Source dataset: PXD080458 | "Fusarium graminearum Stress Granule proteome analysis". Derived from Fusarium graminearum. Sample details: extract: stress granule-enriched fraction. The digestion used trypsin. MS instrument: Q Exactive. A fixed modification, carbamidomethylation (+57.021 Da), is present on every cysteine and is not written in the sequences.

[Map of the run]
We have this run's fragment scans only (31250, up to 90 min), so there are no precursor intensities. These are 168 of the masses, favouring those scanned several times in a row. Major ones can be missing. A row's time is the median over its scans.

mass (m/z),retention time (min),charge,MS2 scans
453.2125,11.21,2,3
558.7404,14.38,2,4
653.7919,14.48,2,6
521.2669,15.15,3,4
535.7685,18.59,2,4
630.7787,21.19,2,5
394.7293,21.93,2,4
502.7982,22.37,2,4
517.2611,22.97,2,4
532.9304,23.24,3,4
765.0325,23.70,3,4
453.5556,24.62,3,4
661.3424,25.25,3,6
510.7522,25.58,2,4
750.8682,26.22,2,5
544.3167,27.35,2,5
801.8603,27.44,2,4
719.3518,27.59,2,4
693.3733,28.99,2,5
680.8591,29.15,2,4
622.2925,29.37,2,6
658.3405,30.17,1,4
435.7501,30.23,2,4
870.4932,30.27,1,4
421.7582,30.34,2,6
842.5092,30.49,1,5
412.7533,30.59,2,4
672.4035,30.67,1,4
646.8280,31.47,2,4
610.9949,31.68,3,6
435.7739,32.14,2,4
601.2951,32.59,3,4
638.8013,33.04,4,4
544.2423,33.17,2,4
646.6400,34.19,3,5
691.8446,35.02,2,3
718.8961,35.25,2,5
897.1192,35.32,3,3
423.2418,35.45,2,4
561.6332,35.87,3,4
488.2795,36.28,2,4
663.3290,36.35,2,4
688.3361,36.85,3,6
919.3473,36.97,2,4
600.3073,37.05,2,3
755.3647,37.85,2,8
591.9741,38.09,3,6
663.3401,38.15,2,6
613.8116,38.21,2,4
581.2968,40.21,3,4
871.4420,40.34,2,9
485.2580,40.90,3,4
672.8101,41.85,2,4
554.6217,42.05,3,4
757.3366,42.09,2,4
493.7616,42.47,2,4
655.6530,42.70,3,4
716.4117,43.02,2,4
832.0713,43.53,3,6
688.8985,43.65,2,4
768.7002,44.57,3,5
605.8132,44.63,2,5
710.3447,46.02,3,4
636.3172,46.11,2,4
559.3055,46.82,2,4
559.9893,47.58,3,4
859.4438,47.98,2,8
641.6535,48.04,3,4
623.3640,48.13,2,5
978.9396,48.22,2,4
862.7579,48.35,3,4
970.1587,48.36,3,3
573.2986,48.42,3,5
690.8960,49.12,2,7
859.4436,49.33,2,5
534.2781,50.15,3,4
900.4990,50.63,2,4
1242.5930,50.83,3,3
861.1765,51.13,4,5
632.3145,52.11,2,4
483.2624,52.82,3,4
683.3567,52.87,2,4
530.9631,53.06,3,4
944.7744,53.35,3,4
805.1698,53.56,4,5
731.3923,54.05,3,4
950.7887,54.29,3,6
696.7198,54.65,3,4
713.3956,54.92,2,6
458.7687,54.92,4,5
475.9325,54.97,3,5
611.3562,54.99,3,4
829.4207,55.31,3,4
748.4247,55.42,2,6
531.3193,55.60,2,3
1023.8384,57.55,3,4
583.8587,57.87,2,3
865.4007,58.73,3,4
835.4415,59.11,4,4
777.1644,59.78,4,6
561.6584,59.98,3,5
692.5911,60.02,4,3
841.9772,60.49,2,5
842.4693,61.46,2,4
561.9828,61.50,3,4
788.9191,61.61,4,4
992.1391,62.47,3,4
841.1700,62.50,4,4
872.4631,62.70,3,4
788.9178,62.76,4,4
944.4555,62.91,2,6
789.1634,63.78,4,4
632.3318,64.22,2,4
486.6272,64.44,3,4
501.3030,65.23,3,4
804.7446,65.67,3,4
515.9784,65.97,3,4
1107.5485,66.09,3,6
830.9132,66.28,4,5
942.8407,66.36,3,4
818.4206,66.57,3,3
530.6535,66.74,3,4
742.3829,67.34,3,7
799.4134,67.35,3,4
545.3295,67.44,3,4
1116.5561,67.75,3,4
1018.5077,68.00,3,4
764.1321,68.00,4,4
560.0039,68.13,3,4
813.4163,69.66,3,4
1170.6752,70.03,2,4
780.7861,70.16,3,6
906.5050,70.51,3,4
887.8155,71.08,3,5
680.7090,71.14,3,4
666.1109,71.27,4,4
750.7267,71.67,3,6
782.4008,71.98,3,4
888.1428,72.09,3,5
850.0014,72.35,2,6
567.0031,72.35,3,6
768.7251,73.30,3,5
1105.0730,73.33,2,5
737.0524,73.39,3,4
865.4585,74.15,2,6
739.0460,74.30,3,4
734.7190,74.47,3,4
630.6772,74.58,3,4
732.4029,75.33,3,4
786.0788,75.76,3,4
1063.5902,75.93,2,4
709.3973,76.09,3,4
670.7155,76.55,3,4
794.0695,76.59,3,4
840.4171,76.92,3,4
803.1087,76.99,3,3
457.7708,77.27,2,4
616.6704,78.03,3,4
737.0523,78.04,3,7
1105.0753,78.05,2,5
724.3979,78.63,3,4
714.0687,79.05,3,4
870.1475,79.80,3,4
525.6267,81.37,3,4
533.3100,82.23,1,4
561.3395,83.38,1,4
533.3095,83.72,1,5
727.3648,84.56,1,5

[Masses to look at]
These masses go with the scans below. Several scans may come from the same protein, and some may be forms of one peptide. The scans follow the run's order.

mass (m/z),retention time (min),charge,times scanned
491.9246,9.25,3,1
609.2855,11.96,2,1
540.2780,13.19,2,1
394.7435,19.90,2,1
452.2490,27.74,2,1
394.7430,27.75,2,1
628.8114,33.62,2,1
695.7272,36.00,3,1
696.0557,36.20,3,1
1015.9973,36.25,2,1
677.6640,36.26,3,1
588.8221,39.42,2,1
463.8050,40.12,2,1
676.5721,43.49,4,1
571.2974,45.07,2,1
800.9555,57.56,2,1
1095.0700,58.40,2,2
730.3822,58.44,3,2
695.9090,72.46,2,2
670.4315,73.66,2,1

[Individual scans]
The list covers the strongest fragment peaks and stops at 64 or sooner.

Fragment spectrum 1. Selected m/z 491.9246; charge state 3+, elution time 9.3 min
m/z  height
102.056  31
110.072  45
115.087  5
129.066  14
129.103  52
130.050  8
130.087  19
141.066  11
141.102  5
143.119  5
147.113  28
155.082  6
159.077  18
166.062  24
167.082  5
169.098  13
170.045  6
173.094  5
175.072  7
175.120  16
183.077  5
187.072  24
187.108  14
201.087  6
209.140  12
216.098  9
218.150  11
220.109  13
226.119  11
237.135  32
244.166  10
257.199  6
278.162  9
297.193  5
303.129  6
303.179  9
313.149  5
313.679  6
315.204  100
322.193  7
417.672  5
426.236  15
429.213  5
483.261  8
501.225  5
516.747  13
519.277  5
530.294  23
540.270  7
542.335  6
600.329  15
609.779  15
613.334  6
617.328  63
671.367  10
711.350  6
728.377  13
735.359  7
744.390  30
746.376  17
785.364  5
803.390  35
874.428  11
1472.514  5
Marked peaks:
147.113: y1
218.150: y2
315.204: y3
530.294: y5
617.328: y6
746.376: y7
803.390: y8
874.428: y9
257.199: b2
129.103: b2^2+
600.329: b5
671.367: b6
130.087: y1-NH3
297.193: y3-H2O
426.236: y4-NH3
129.066: int. AG
141.102: int. PA-CO
159.077: int. GE-CO
169.098: int. PA
173.094: int. EA-CO
175.072: int. SS
183.077: int. EA-H2O
187.072: int. GE
201.087: int. EA
216.098: int. SQ
226.119: int. QP
303.129: int. SSQ
313.149: int. SQP
102.056: Imm-E
Possible identities: {"KKDVEAGESSQPAK": "very high, 99%"}
From: Peroxisomal membrane protein PMP47B (FUG_LOCUS431666, A0A2H3FIY9, Gibberella zeae)

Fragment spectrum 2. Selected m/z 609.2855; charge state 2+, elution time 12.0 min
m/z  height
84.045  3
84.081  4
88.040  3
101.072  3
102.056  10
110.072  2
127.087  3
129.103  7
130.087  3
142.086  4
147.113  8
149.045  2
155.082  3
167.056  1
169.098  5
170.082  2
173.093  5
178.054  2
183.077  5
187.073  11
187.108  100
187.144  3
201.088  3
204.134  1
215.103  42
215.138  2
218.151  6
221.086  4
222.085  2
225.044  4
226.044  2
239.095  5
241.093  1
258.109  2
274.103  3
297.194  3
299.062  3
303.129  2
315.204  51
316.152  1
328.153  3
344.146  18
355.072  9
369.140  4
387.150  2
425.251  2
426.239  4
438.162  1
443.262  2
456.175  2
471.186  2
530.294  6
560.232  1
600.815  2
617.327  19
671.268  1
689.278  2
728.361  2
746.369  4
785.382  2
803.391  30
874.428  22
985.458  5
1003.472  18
Compared with scan 1, this peptide measures about 256.20 Da lighter. Shared peaks include that scan's y1, y2, y3, y5, y6, y7, y8 and y9.
Marked peaks:
147.113: y1
218.151: y2
315.204: y3
443.262: y4
530.294: y5
617.327: y6
746.369: y7
803.391: y8
874.428: y9
1003.472: y10
215.103: b2
344.146: b3
129.103: y1-H2O
130.087: y1-NH3
297.194: y3-H2O
425.251: y4-H2O
426.239: y4-NH3
728.361: y7-H2O
785.382: y8-H2O
985.458: y10-H2O
88.040: a1
187.108: a2
316.152: a3
169.098: int. PA
173.093: int. EA-CO
183.077: int. EA-H2O
187.073: int. GE
201.088: int. EA
258.109: int. EAG
274.103: int. GES
303.129: int. SSQ
387.150: int. EAGE
84.045: Imm-E-H2O
84.081: Imm-K-NH3
101.072: Imm-Q
102.056: Imm-E
Possible identities: {"DVEAGESSQPAK": "very high, 99%"}
From: Peroxisomal membrane protein PMP47B (FUG_LOCUS431666, A0A2H3FIY9, Gibberella zeae)

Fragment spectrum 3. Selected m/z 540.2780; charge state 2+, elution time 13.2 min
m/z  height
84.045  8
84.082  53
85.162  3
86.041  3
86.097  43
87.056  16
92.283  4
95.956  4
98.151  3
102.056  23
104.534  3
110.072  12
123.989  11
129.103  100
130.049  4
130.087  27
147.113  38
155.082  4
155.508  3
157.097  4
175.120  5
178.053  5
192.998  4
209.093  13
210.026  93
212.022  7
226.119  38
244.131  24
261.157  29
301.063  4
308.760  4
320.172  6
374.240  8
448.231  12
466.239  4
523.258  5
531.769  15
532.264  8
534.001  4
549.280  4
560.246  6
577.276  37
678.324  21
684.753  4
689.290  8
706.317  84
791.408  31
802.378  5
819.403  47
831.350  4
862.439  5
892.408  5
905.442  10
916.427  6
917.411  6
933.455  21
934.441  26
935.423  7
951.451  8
Marked peaks:
147.113: y1
261.157: y2
374.240: y3
320.172: b2
448.231: b3
577.276: b4
706.317: b5
819.403: b6
933.455: b7
129.103: y1-H2O
130.087: y1-NH3
244.131: y2-NH3
905.442: y7-H2O
560.246: b4-NH3
689.290: b5-NH3
802.378: b6-NH3
916.427: b7-NH3
549.280: a4
678.324: a5
791.408: a6
531.769: precursor-NH3^2+
84.045: Imm-E-H2O
84.082: Imm-K-NH3
86.097: Imm-L/I
87.056: Imm-N
102.056: Imm-E
Possible identities: {"RYQEELNK": "very high, 99%"}
From: F-actin-capping protein subunit alpha (CAP1, Q4I2D7, Gibberella zeae)

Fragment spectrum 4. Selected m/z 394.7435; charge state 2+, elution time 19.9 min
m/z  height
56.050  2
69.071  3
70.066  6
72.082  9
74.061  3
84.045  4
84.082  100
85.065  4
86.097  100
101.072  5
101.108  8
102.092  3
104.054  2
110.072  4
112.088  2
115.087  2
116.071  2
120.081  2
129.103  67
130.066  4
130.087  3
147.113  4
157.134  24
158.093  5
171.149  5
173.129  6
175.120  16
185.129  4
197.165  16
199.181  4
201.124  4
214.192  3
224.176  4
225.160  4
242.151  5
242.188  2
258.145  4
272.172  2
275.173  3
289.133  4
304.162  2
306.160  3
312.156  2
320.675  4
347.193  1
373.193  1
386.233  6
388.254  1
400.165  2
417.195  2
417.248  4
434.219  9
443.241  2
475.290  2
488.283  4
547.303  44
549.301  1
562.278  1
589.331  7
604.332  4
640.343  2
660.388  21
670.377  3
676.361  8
Marked peaks:
175.120: y1
547.303: y5
660.388: y6
242.188: b2
158.093: y1-NH3
224.176: b2-H2O
225.160: b2-NH3
101.108: a1
214.192: a2
386.233: precursor-NH3^2+
70.066: Imm-P
84.082: Imm-K-NH3
86.097: Imm-L/I
112.088: Imm-R-NH3
120.081: Imm-F
Possible identities: {"KLAFPGR": "very low, 30%"}
From: SVP1-like protein 2 (FUG_LOCUS392095, A0A2H3G7M2, Gibberella zeae), if the peptide is right

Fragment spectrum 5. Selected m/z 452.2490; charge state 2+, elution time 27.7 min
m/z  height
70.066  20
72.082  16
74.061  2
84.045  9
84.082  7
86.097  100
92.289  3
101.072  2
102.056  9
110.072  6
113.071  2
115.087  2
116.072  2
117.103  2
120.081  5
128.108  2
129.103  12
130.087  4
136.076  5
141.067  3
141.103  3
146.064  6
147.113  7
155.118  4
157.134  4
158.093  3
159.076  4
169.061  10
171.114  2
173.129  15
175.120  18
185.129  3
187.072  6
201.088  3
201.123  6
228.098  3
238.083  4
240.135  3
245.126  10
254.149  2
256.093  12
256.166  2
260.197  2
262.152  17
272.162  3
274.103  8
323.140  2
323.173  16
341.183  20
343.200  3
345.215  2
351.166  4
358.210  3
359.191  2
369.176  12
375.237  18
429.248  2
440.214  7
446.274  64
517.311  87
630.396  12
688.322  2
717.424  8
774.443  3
Marked peaks:
175.120: y1
262.152: y2
375.237: y3
446.274: y4
517.311: y5
630.396: y6
717.424: y7
774.443: y8
187.072: b2
274.103: b3
158.093: y1-NH3
245.126: y2-NH3
358.210: y3-NH3
429.248: y4-NH3
169.061: b2-H2O
256.093: b3-H2O
369.176: b4-H2O
440.214: b5-H2O
102.056: a1
159.076: a2
157.134: int. LA-CO
173.129: int. SL-CO
185.129: int. LA
201.123: int. SL
254.149: int. SLA-H2O
256.166: int. LAA
272.162: int. SLA
343.200: int. SLAA
84.045: Imm-E-H2O
86.097: Imm-L/I
Possible identities: {"EGSLAALSR": "very high, 99%"}
From: Peroxisomal membrane protein PMP47B (FUG_LOCUS431666, A0A2H3FIY9, Gibberella zeae)

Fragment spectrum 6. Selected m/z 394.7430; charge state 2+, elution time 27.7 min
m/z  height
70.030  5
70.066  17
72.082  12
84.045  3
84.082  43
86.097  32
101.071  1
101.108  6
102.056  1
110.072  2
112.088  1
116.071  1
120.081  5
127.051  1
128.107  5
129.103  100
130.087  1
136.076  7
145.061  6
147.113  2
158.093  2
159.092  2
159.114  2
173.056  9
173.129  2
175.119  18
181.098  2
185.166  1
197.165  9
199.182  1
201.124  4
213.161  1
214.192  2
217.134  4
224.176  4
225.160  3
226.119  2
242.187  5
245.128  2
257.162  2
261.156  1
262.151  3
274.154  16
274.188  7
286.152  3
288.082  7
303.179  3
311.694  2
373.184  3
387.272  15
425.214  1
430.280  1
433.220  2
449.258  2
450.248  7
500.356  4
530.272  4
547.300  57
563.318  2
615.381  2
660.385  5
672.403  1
Marked peaks: no assignments
Possible identities: no confident match

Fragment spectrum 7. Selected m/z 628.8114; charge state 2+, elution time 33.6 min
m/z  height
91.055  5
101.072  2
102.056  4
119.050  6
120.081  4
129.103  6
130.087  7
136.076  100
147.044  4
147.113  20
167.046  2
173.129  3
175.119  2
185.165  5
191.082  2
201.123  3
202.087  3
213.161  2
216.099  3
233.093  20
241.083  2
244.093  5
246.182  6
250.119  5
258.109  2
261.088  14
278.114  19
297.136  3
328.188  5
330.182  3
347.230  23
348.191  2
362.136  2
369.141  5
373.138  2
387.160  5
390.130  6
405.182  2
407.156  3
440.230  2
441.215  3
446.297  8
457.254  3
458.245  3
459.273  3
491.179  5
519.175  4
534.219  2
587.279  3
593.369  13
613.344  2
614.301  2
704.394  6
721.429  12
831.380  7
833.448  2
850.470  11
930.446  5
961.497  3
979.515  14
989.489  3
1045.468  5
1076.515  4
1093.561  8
Marked peaks:
147.113: y1
246.182: y2
347.230: y3
446.297: y4
593.369: y5
721.429: y6
850.470: y7
979.515: y8
1093.561: y9
278.114: b2
407.156: b3
129.103: y1-H2O
130.087: y1-NH3
704.394: y6-NH3
833.448: y7-NH3
961.497: y8-H2O
261.088: b2-NH3
390.130: b3-NH3
519.175: b4-NH3
250.119: a2
173.129: int. VT-CO
201.123: int. VT
216.099: int. NE-CO
244.093: int. NE
258.109: int. EQ
330.182: int. FVT-H2O
348.191: int. FVT
373.138: int. NEE
405.182: int. EQF
534.219: int. EEQF
101.072: Imm-Q
102.056: Imm-E
120.081: Imm-F
136.076: Imm-Y
Possible identities: {"YNEEQFVTVK": "very high, 99%"}
From: F-actin-capping protein subunit alpha (CAP1, Q4I2D7, Gibberella zeae)

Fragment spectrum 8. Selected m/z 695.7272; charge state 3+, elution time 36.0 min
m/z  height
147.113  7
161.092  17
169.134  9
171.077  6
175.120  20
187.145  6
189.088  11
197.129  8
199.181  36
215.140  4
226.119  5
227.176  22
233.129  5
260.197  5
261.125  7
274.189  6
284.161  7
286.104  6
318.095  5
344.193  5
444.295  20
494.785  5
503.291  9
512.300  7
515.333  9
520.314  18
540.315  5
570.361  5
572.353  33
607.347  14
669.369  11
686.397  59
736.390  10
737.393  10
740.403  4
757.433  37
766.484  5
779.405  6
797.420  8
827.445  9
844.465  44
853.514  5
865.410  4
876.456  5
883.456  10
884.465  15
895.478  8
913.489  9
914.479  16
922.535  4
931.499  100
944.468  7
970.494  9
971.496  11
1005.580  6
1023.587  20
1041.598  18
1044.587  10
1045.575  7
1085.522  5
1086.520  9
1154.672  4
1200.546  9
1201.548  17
Marked peaks:
175.120: y1
274.189: y2
444.295: y4
515.333: y5
572.353: y6
686.397: y7
757.433: y8
844.465: y9
931.499: y10
1044.587: y11
227.176: b2
570.361: b5
766.484: b7
853.514: b8
1041.598: b10
1154.672: b11
669.369: y7-NH3
740.403: y8-NH3
827.445: y9-NH3
913.489: y10-H2O
914.479: y10-NH3
922.535: b9-H2O
1023.587: b10-H2O
512.300: b10-H2O^2+
199.181: a2
169.134: int. PV-CO
187.145: int. LT-CO
197.129: int. PV
215.140: int. LT
284.161: int. PVS
344.193: int. TNK
Possible identities: {"LLTNKPVSSTISSANGAGIVR": "very high, 99%"}
From: F-actin-capping protein subunit alpha (CAP1, Q4I2D7, Gibberella zeae)
Probably mixed in: TSDDSFESPYIK [z=2] - y1 147.113, b2 189.088, y2 260.197, y4 520.314, y5 607.347, y6 736.390, y7 883.456, y8 970.494, y9 1085.522, y10 1200.546

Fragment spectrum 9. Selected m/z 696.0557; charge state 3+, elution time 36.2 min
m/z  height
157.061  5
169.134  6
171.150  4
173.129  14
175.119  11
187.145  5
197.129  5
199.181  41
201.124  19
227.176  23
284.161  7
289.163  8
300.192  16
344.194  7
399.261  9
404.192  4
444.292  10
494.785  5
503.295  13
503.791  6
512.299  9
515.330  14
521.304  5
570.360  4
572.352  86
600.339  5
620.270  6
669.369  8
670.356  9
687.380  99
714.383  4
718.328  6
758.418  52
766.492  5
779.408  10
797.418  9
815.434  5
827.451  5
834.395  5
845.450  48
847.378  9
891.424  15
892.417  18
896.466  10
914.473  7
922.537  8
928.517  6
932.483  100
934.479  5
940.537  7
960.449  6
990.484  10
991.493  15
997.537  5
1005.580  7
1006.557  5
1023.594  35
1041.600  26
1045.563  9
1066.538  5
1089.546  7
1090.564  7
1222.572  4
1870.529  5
Relative to scan 8, the neutral mass is about 0.99 Da heavier. Shared peaks include that scan's b2, b5, b7, b10, y1, y4, y5 and y6. Moved by the same mass: that scan's y7 to 687.380, y8 to 758.418, y9 to 845.450, y10 to 932.483, y11 to 1045.563.
Marked peaks:
175.119: y1
444.292: y4
515.330: y5
572.352: y6
687.380: y7
344.194: y7^2+
758.418: y8
845.450: y9
932.483: y10
1045.563: y11
227.176: b2
570.360: b5
766.492: b7
940.537: b9
1041.600: b10
521.304: b10^2+
670.356: y7-NH3
827.451: y9-H2O
914.473: y10-H2O
922.537: b9-H2O
1023.594: b10-H2O
512.299: b10-H2O^2+
199.181: a2
169.134: int. PV-CO
173.129: int. IS-CO
197.129: int. PV
201.124: int. IS
284.161: int. PVS
Possible identities: {"LLTNKPVSSTISSAN(+0.98)GAGIVR": "very high, 99%"}
From: F-actin-capping protein subunit alpha (CAP1, Q4I2D7, Gibberella zeae)

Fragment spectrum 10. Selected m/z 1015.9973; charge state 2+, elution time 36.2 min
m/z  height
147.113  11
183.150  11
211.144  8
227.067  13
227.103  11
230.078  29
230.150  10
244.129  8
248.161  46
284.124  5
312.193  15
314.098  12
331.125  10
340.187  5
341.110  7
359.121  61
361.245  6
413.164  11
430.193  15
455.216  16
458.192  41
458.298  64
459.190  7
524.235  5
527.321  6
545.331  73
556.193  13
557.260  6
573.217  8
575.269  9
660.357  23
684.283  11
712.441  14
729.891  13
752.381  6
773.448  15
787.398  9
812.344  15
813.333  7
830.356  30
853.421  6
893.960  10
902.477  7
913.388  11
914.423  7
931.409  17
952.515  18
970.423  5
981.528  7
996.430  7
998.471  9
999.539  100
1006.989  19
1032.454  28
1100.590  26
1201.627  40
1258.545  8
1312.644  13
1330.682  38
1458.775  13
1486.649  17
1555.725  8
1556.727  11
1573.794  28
Marked peaks:
147.113: y1
248.161: y2
361.245: y3
458.298: y4
545.331: y5
660.357: y6
773.448: y7
902.477: y8
999.539: y9
1100.590: y10
1201.627: y11
1330.682: y12
1458.775: y13
729.891: y13^2+
1573.794: y14
787.398: y14^2+
893.960: y16^2+
359.121: b3
458.192: b4
573.217: b5
830.356: b7
931.409: b8
1032.454: b9
1258.545: b11
1486.649: b13
230.150: y2-H2O
527.321: y5-H2O
981.528: y9-H2O
227.067: b2-H2O
341.110: b3-H2O
556.193: b5-NH3
684.283: b6-NH3
812.344: b7-H2O
813.333: b7-NH3
913.388: b8-H2O
331.125: a3
430.193: a4
1006.989: precursor-H2O^2+
183.150: int. PI-CO
211.144: int. PI
227.103: int. PE
230.078: int. DN
244.129: int. DK
312.193: int. PIT
340.187: int. PEI
455.216: int. PEID
Possible identities: {"(+42.01)-SDNVDKETTPEIDSPITK": "high, 90%"}
From: Peroxisomal membrane protein PMP47B (FUG_LOCUS431666, A0A2H3FIY9, Gibberella zeae)

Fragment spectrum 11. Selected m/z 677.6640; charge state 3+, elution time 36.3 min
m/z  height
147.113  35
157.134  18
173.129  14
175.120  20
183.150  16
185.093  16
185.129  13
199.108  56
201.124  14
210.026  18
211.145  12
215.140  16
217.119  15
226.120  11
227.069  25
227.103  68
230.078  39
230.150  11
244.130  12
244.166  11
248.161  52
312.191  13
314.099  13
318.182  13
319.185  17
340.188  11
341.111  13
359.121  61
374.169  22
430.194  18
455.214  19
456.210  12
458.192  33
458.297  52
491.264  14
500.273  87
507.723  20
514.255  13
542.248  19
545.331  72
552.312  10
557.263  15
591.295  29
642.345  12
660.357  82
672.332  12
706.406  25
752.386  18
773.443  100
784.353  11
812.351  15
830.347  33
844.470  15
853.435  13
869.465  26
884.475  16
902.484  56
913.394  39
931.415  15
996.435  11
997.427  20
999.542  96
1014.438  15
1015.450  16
The same neutral mass as scan 10, in a different charge state and at about the same time. The peaks in common include that scan's y1, y2, y4, y5, y6, y7, y8 and y9.
Marked peaks:
147.113: y1
248.161: y2
458.297: y4
545.331: y5
660.357: y6
773.443: y7
902.484: y8
999.542: y9
500.273: y9^2+
359.121: b3
458.192: b4
830.347: b7
230.150: y2-H2O
642.345: y6-H2O
884.475: y8-H2O
491.264: y9-H2O^2+
227.069: b2-H2O
341.111: b3-H2O
812.351: b7-H2O
913.394: b8-H2O
1014.438: b9-H2O
507.723: b9-H2O^2+
430.194: a4
183.150: int. PI-CO
185.093: int. SP
199.108: int. TP
211.145: int. PI
215.140: int. IT
227.103: int. PE
230.078: int. DN
244.130: int. DK
312.191: int. PIT
340.188: int. PEI
455.214: int. PEID
542.248: int. PEIDS
1015.450: b9-H2O isotope
Possible identities: {"(+42.01)-SDNVDKETTPEIDSPITK": "very high, 99%"}
From: Peroxisomal membrane protein PMP47B (FUG_LOCUS431666, A0A2H3FIY9, Gibberella zeae)

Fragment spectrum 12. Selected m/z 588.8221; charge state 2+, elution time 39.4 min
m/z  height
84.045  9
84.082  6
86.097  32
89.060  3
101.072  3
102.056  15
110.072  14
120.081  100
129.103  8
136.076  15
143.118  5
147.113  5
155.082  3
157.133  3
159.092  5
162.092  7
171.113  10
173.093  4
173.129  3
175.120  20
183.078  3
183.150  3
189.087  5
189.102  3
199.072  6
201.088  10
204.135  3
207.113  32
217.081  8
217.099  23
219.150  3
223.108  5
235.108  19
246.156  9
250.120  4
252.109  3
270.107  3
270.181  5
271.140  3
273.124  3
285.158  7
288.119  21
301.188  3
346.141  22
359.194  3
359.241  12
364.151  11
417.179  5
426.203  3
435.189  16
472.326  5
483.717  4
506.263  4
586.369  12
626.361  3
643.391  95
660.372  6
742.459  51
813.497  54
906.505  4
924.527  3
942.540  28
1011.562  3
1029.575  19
Marked peaks:
175.120: y1
246.156: y2
359.241: y3
472.326: y4
586.369: y5
643.391: y6
742.459: y7
813.497: y8
942.540: y9
1029.575: y10
235.108: b2
364.151: b3
435.189: b4
626.361: y6-NH3
924.527: y9-H2O
1011.562: y10-H2O
217.099: b2-H2O
346.141: b3-H2O
417.179: b4-H2O
207.113: a2
143.118: int. AV-CO
171.113: int. AV
173.093: int. EA-CO
183.078: int. EA-H2O
189.087: int. SE-CO
199.072: int. SE-H2O
201.088: int. EA
217.081: int. SE
270.107: int. SEA-H2O
271.140: int. VGN
285.158: int. GNI
288.119: int. SEA
84.045: Imm-E-H2O
86.097: Imm-L/I
102.056: Imm-E
120.081: Imm-F
Possible identities: {"FSEAVGNIIAR": "very high, 99%"}
From: Peroxisomal membrane protein PMP47B (FUG_LOCUS431666, A0A2H3FIY9, Gibberella zeae)

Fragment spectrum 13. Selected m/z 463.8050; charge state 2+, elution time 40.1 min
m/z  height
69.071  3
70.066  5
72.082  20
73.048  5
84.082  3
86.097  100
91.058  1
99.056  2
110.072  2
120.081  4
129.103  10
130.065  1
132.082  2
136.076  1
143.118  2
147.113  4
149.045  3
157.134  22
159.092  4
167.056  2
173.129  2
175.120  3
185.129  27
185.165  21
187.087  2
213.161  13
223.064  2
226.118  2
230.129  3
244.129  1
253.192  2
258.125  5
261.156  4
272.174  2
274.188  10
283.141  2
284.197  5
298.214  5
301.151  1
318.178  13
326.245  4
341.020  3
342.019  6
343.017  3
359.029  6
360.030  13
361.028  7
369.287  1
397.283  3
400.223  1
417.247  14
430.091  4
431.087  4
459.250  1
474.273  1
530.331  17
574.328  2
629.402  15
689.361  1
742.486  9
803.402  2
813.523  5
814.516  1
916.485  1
Marked peaks:
147.113: y1
261.156: y2
318.178: y3
417.247: y4
530.331: y5
629.402: y6
742.486: y7
813.523: y8
185.129: b2
298.214: b3
397.283: b4
129.103: y1-H2O
244.129: y2-NH3
301.151: y3-NH3
400.223: y4-NH3
157.134: a2
369.287: a4
326.245: int. IVI
72.082: Imm-V
84.082: Imm-K-NH3
86.097: Imm-L/I
Possible identities: {"IAIVIVGNK": "very high, 99%"}
From: F-actin-capping protein subunit alpha (CAP1, Q4I2D7, Gibberella zeae)
Probably mixed in: VLAWLNDGKDVR [z=3] - y1 175.120, b2 213.161, y2 274.188, b3 284.197, y5 574.328, y6 689.361, y7 803.402, y8 916.485

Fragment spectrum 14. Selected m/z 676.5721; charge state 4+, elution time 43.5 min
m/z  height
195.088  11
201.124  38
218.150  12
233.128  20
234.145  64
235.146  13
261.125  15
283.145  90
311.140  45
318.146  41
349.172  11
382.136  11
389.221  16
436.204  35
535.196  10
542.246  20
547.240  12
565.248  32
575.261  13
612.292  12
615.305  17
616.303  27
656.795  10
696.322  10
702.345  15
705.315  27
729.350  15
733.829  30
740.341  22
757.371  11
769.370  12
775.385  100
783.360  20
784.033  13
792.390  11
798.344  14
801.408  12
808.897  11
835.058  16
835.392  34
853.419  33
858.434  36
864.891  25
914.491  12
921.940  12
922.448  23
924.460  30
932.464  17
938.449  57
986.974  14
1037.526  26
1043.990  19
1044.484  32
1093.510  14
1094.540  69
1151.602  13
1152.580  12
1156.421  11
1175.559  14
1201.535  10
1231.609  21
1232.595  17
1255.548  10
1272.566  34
Marked peaks:
234.145: y2
349.172: y3
436.204: y4
565.248: y5
775.385: y7
938.449: y8
1037.526: y9
1094.540: y10
1231.609: y11
616.303: y11^2+
853.419: y16^2+
921.940: y17^2+
1043.990: y19^2+
696.322: y19^3+
1093.510: y20^2+
729.350: y20^3+
612.292: y22^4+
835.058: y23^3+
201.124: b2
547.240: y5-H2O
757.371: y7-H2O
195.088: int. HG
233.128: int. PY-CO
261.125: int. PY
318.146: int. GPY
382.136: int. DEH
542.246: int. PIESD
835.392: y23^3+ isotope
922.448: y17^2+ isotope
1044.484: y19^2+ isotope
Possible identities: {"SIGPYVDEHFANAAHGVYPIESDSK": "very high, 99%"}
From: F-actin-capping protein subunit alpha (CAP1, Q4I2D7, Gibberella zeae)

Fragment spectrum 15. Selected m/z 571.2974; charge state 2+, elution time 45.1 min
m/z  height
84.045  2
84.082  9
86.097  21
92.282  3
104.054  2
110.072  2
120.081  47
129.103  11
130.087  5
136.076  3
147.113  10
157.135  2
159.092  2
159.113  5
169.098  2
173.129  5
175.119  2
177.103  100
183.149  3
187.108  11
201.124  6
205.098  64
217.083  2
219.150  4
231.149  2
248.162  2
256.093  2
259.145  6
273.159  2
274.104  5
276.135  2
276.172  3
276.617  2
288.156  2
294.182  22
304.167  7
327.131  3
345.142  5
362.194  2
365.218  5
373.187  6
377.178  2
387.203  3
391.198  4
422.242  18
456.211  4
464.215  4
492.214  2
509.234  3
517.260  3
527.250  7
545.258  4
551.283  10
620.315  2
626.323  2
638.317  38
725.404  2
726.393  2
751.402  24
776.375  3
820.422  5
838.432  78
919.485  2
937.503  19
Marked peaks:
147.113: y1
294.182: y2
365.218: y3
422.242: y4
551.283: y5
638.317: y6
751.402: y7
838.432: y8
937.503: y9
205.098: b2
304.167: b3
391.198: b4
129.103: y1-H2O
130.087: y1-NH3
820.422: y8-H2O
919.485: y9-H2O
373.187: b4-H2O
177.103: a2
276.172: a3
159.113: int. VS-CO
169.098: int. VS-H2O
173.129: int. SL-CO
187.108: int. VS
201.124: int. SL
217.083: int. SE
256.093: int. SEG-H2O
274.104: int. SEG
276.135: int. GAF
288.156: int. SLS
345.142: int. SEGA
84.045: Imm-E-H2O
84.082: Imm-K-NH3
86.097: Imm-L/I
120.081: Imm-F
Possible identities: {"GFVSLSEGAFK": "very high, 99%"}
From: F-actin-capping protein subunit alpha (CAP1, Q4I2D7, Gibberella zeae)

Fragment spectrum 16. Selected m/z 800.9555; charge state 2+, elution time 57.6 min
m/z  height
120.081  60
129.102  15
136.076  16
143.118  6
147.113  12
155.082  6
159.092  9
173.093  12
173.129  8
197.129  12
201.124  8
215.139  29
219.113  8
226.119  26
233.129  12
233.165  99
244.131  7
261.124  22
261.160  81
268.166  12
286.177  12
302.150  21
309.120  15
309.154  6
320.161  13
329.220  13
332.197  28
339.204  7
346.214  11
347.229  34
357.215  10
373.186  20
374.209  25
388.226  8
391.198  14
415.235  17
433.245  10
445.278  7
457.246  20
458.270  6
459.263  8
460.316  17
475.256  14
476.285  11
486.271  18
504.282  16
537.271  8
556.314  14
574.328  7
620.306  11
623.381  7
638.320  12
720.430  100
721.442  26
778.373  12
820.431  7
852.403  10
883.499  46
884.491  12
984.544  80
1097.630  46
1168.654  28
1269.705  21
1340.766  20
Marked peaks:
147.113: y1
347.229: y3
460.316: y4
623.381: y5
720.430: y6
883.499: y7
984.544: y8
1097.630: y9
1168.654: y10
1269.705: y11
261.160: b2
332.197: b3
433.245: b4
504.282: b5
129.102: y1-H2O
329.220: y3-H2O
415.235: b4-H2O
486.271: b5-H2O
233.165: a2
476.285: a5
155.082: int. AT-H2O
173.093: int. AT
173.129: int. TV-CO
197.129: int. IT-H2O
201.124: int. TV
215.139: int. IT
219.113: int. FA
226.119: int. ATA-H2O
233.129: int. YP-CO
244.131: int. ATA
261.124: int. YP
268.166: int. TAI-H2O
286.177: int. TAI
302.150: int. FAT-H2O
320.161: int. FAT
357.215: int. ATAI
374.209: int. PYI
391.198: int. FATA
475.256: int. ITYP
537.271: int. YPYI
574.328: int. PYITV
120.081: Imm-F
136.076: Imm-Y
Possible identities: {"LFATAITYPYITVK": "very high, 99%"}
From: Peroxisomal membrane protein PMP47B (FUG_LOCUS431666, A0A2H3FIY9, Gibberella zeae)

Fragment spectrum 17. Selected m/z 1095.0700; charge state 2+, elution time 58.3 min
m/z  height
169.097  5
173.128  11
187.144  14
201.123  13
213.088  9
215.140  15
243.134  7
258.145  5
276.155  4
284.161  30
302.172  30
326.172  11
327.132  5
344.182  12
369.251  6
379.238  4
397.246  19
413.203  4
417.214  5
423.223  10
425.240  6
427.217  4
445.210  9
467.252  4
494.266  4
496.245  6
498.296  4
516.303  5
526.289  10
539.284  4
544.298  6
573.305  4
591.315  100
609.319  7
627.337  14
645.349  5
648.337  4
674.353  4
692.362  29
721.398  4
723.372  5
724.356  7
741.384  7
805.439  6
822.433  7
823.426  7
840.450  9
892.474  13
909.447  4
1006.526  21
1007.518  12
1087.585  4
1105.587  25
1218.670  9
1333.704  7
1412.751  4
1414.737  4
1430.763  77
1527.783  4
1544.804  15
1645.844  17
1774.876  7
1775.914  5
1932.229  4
Marked peaks:
276.155: y2
423.223: y3
494.266: y4
591.315: y5
692.362: y6
805.439: y7
892.474: y8
1006.526: y9
1105.587: y10
1218.670: y11
1333.704: y12
1430.763: y13
1544.804: y14
1645.844: y15
823.426: y15^2+
1774.876: y16
201.123: b2
302.172: b3
544.298: b5
645.349: b6
258.145: y2-H2O
573.305: y5-H2O
674.353: y6-H2O
1087.585: y10-H2O
1412.751: y13-H2O
1527.783: y14-NH3
284.161: b3-H2O
397.246: b4-H2O
526.289: b5-H2O
627.337: b6-H2O
741.384: b7-H2O
173.128: a2
516.303: a5
169.097: int. PA
187.144: int. LT-CO
213.088: int. PD
215.140: int. LT
243.134: int. LE
326.172: int. PDI
327.132: int. NPD
344.182: int. TLE
417.214: int. TPAF
425.240: int. PDIV
445.210: int. PAFE
539.284: int. PDIVN
Possible identities: {"SLTLETNPDIVNSLTPAFEK": "very high, 99%"}
From: F-actin-capping protein subunit alpha (CAP1, Q4I2D7, Gibberella zeae)

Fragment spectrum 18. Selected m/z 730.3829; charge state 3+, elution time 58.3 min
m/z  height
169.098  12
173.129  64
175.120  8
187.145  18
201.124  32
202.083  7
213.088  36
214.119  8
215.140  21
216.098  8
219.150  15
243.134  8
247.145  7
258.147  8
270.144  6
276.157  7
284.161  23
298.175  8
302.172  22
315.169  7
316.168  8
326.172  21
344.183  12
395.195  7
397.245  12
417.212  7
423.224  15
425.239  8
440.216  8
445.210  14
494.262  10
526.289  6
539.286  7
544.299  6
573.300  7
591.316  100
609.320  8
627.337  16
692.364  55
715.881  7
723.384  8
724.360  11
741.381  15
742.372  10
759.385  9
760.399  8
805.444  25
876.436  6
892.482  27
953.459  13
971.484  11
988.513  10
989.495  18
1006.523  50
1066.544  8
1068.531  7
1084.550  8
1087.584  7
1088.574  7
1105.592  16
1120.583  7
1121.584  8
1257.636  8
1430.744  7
The same neutral mass as scan 17, at another charge and at about the same time. Recurring here: that scan's y4, y5, y6, y7, y8, y9, y10 and y13.
Marked peaks:
276.157: y2
423.224: y3
494.262: y4
591.316: y5
692.364: y6
805.444: y7
892.482: y8
1006.523: y9
1105.592: y10
1430.744: y13
715.881: y13^2+
201.124: b2
302.172: b3
544.299: b5
759.385: b7
1084.550: b10
258.147: y2-H2O
573.300: y5-H2O
988.513: y9-H2O
989.495: y9-NH3
1087.584: y10-H2O
1088.574: y10-NH3
284.161: b3-H2O
397.245: b4-H2O
526.289: b5-H2O
627.337: b6-H2O
741.381: b7-H2O
742.372: b7-NH3
953.459: b9-H2O
1066.544: b10-H2O
173.129: a2
169.098: int. PA
187.145: int. LT-CO
202.083: int. NS
213.088: int. PD
214.119: int. VN
215.140: int. LT
216.098: int. TN
243.134: int. LE
270.144: int. TPA
315.169: int. NSL
316.168: int. PAF
326.172: int. PDI
344.183: int. TLE
417.212: int. TPAF
425.239: int. PDIV
440.216: int. NPDI
445.210: int. PAFE
539.286: int. PDIVN
Possible identities: {"SLTLETNPDIVNSLTPAFEK": "very high, 99%"}
From: F-actin-capping protein subunit alpha (CAP1, Q4I2D7, Gibberella zeae)

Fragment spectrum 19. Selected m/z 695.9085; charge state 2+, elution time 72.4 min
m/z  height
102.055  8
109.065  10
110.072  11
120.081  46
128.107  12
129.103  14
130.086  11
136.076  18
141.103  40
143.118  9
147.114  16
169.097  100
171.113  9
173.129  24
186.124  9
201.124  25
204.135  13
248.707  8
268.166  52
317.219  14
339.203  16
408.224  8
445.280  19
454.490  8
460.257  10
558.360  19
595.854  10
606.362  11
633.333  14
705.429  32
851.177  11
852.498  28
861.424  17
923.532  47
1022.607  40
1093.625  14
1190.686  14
Marked peaks:
147.114: y1
204.135: y2
317.219: y3
445.280: y5
558.360: y6
705.429: y7
852.498: y8
923.532: y9
1022.607: y10
1093.625: y11
1190.686: y12
595.854: y12^2+
201.124: b2
129.103: y1-H2O
130.086: y1-NH3
186.124: y2-H2O
173.129: a2
141.103: int. PA-CO
143.118: int. AV-CO
169.097: int. PA
171.113: int. AV
268.166: int. PAV
339.203: int. PAVA
120.081: Imm-F
Possible identities: {"VTPAVAFFLGALGK": "very high, 99%"}
From: Peroxisomal membrane protein PMP47B (FUG_LOCUS431666, A0A2H3FIY9, Gibberella zeae)

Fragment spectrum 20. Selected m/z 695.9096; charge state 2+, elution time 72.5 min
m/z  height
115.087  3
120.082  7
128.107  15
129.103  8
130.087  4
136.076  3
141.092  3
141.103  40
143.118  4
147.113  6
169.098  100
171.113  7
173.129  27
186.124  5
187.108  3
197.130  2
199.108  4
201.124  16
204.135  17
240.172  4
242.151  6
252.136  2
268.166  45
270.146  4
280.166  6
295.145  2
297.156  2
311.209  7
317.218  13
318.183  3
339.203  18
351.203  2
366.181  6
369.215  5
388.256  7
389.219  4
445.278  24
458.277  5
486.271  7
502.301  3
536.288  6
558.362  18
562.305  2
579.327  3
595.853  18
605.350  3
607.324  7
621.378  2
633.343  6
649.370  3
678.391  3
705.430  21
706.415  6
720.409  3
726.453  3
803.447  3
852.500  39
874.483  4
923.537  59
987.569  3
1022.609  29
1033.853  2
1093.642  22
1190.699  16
Same precursor as scan 19 and at about the same time. The peaks in common include scan 19's y6, y7, y8, y9, y10, y11, y12 and y12^2+.
Marked peaks:
147.113: y1
204.135: y2
317.218: y3
388.256: y4
445.278: y5
558.362: y6
705.430: y7
852.500: y8
923.537: y9
1022.609: y10
1093.642: y11
1190.699: y12
595.853: y12^2+
201.124: b2
369.215: b4
129.103: y1-H2O
130.087: y1-NH3
186.124: y2-H2O
187.108: y2-NH3
280.166: b3-H2O
351.203: b4-H2O
173.129: a2
141.103: int. PA-CO
143.118: int. AV-CO
169.098: int. PA
171.113: int. AV
199.108: int. TP
242.151: int. AVA
252.136: int. TPA-H2O
268.166: int. PAV
270.146: int. TPA
295.145: int. FF
318.183: int. VAF
339.203: int. PAVA
366.181: int. AFF
389.219: int. AVAF
486.271: int. PAVAF
633.343: int. PAVAFF
120.082: Imm-F
Possible identities: {"VTPAVAFFLGALGK": "very high, 99%"}
From: Peroxisomal membrane protein PMP47B (FUG_LOCUS431666, A0A2H3FIY9, Gibberella zeae)

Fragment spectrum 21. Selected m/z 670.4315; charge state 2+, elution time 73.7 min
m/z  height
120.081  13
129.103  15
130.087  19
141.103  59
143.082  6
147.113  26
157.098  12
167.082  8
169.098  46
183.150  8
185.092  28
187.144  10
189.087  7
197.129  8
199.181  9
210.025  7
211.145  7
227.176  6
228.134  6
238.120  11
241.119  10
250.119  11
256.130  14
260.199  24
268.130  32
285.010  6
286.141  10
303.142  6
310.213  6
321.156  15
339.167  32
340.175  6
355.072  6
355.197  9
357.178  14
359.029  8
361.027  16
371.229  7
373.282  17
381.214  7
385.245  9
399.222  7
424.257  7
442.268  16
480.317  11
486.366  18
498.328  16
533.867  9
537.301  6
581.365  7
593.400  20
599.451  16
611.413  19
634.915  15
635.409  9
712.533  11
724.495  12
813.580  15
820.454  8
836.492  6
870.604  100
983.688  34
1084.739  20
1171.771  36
Marked peaks:
147.113: y1
260.199: y2
373.282: y3
486.366: y4
599.451: y5
712.533: y6
813.580: y7
870.604: y8
983.688: y9
1084.739: y10
1171.771: y11
634.915: y12^2+
169.098: b2
256.130: b3
357.178: b4
129.103: y1-H2O
130.087: y1-NH3
533.867: y10-H2O^2+
238.120: b3-H2O
339.167: b4-H2O
836.492: b9-H2O
141.103: a2
228.134: a3
157.098: int. PS-CO
167.082: int. PS-H2O
185.092: int. PS
189.087: int. ST
199.181: int. LL-CO
227.176: int. LL
268.130: int. PST-H2O
286.141: int. PST
385.245: int. IGTL
399.222: int. PSTI
Possible identities: {"APSTIGTLLLLLK": "very high, 99%"}
From: Peroxisomal membrane protein PMP47B (FUG_LOCUS431666, A0A2H3FIY9, Gibberella zeae)

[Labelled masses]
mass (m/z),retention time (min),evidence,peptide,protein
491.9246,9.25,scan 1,KKDVEAGESSQPAK,Peroxisomal membrane protein PMP47B (A0A2H3FIY9)
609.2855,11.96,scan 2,DVEAGESSQPAK,Peroxisomal membrane protein PMP47B (A0A2H3FIY9)
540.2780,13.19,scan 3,RYQEELNK,CAP1
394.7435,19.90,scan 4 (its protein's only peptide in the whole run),KLAFPGR (only a guess),"SVP1-like protein 2 (A0A2H3G7M2), if the peptide is right (rests on one peptide)"
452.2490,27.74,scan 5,EGSLAALSR,Peroxisomal membrane protein PMP47B (A0A2H3FIY9)
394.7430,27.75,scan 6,not assigned,-
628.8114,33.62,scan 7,YNEEQFVTVK,CAP1
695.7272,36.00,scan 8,LLTNKPVSSTISSANGAGIVR,CAP1
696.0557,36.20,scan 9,LLTNKPVSSTISSAN(+0.98)GAGIVR,CAP1
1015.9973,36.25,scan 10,(+42.01)-SDNVDKETTPEIDSPITK,Peroxisomal membrane protein PMP47B (A0A2H3FIY9)
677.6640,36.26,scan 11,(+42.01)-SDNVDKETTPEIDSPITK,Peroxisomal membrane protein PMP47B (A0A2H3FIY9)
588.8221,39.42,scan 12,FSEAVGNIIAR,Peroxisomal membrane protein PMP47B (A0A2H3FIY9)
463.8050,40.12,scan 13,IAIVIVGNK,CAP1
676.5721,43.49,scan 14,SIGPYVDEHFANAAHGVYPIESDSK,CAP1
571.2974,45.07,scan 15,GFVSLSEGAFK,CAP1
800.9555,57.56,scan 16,LFATAITYPYITVK,Peroxisomal membrane protein PMP47B (A0A2H3FIY9)
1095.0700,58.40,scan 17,SLTLETNPDIVNSLTPAFEK,CAP1
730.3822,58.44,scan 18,SLTLETNPDIVNSLTPAFEK,CAP1
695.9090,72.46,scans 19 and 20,VTPAVAFFLGALGK,Peroxisomal membrane protein PMP47B (A0A2H3FIY9)
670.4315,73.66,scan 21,APSTIGTLLLLLK,Peroxisomal membrane protein PMP47B (A0A2H3FIY9)

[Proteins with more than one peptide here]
- Scans 1, 2, 5, 10, 11, 12, 16, 19, 20 and 21: 8 peptides of Peroxisomal membrane protein PMP47B (FUG_LOCUS431666, A0A2H3FIY9, Gibberella zeae). These scans cover residues 2-19, 82-92, 179-205, 246-273 and 284-292 of its 345 residues.
- Scans 3, 7, 8, 9, 13, 14, 15, 17 and 18: 7 peptides of F-actin-capping protein subunit alpha (CAP1, Q4I2D7, Gibberella zeae). These scans cover residues 28-57, 118-151, 193-213 and 221-239 of its 273 residues.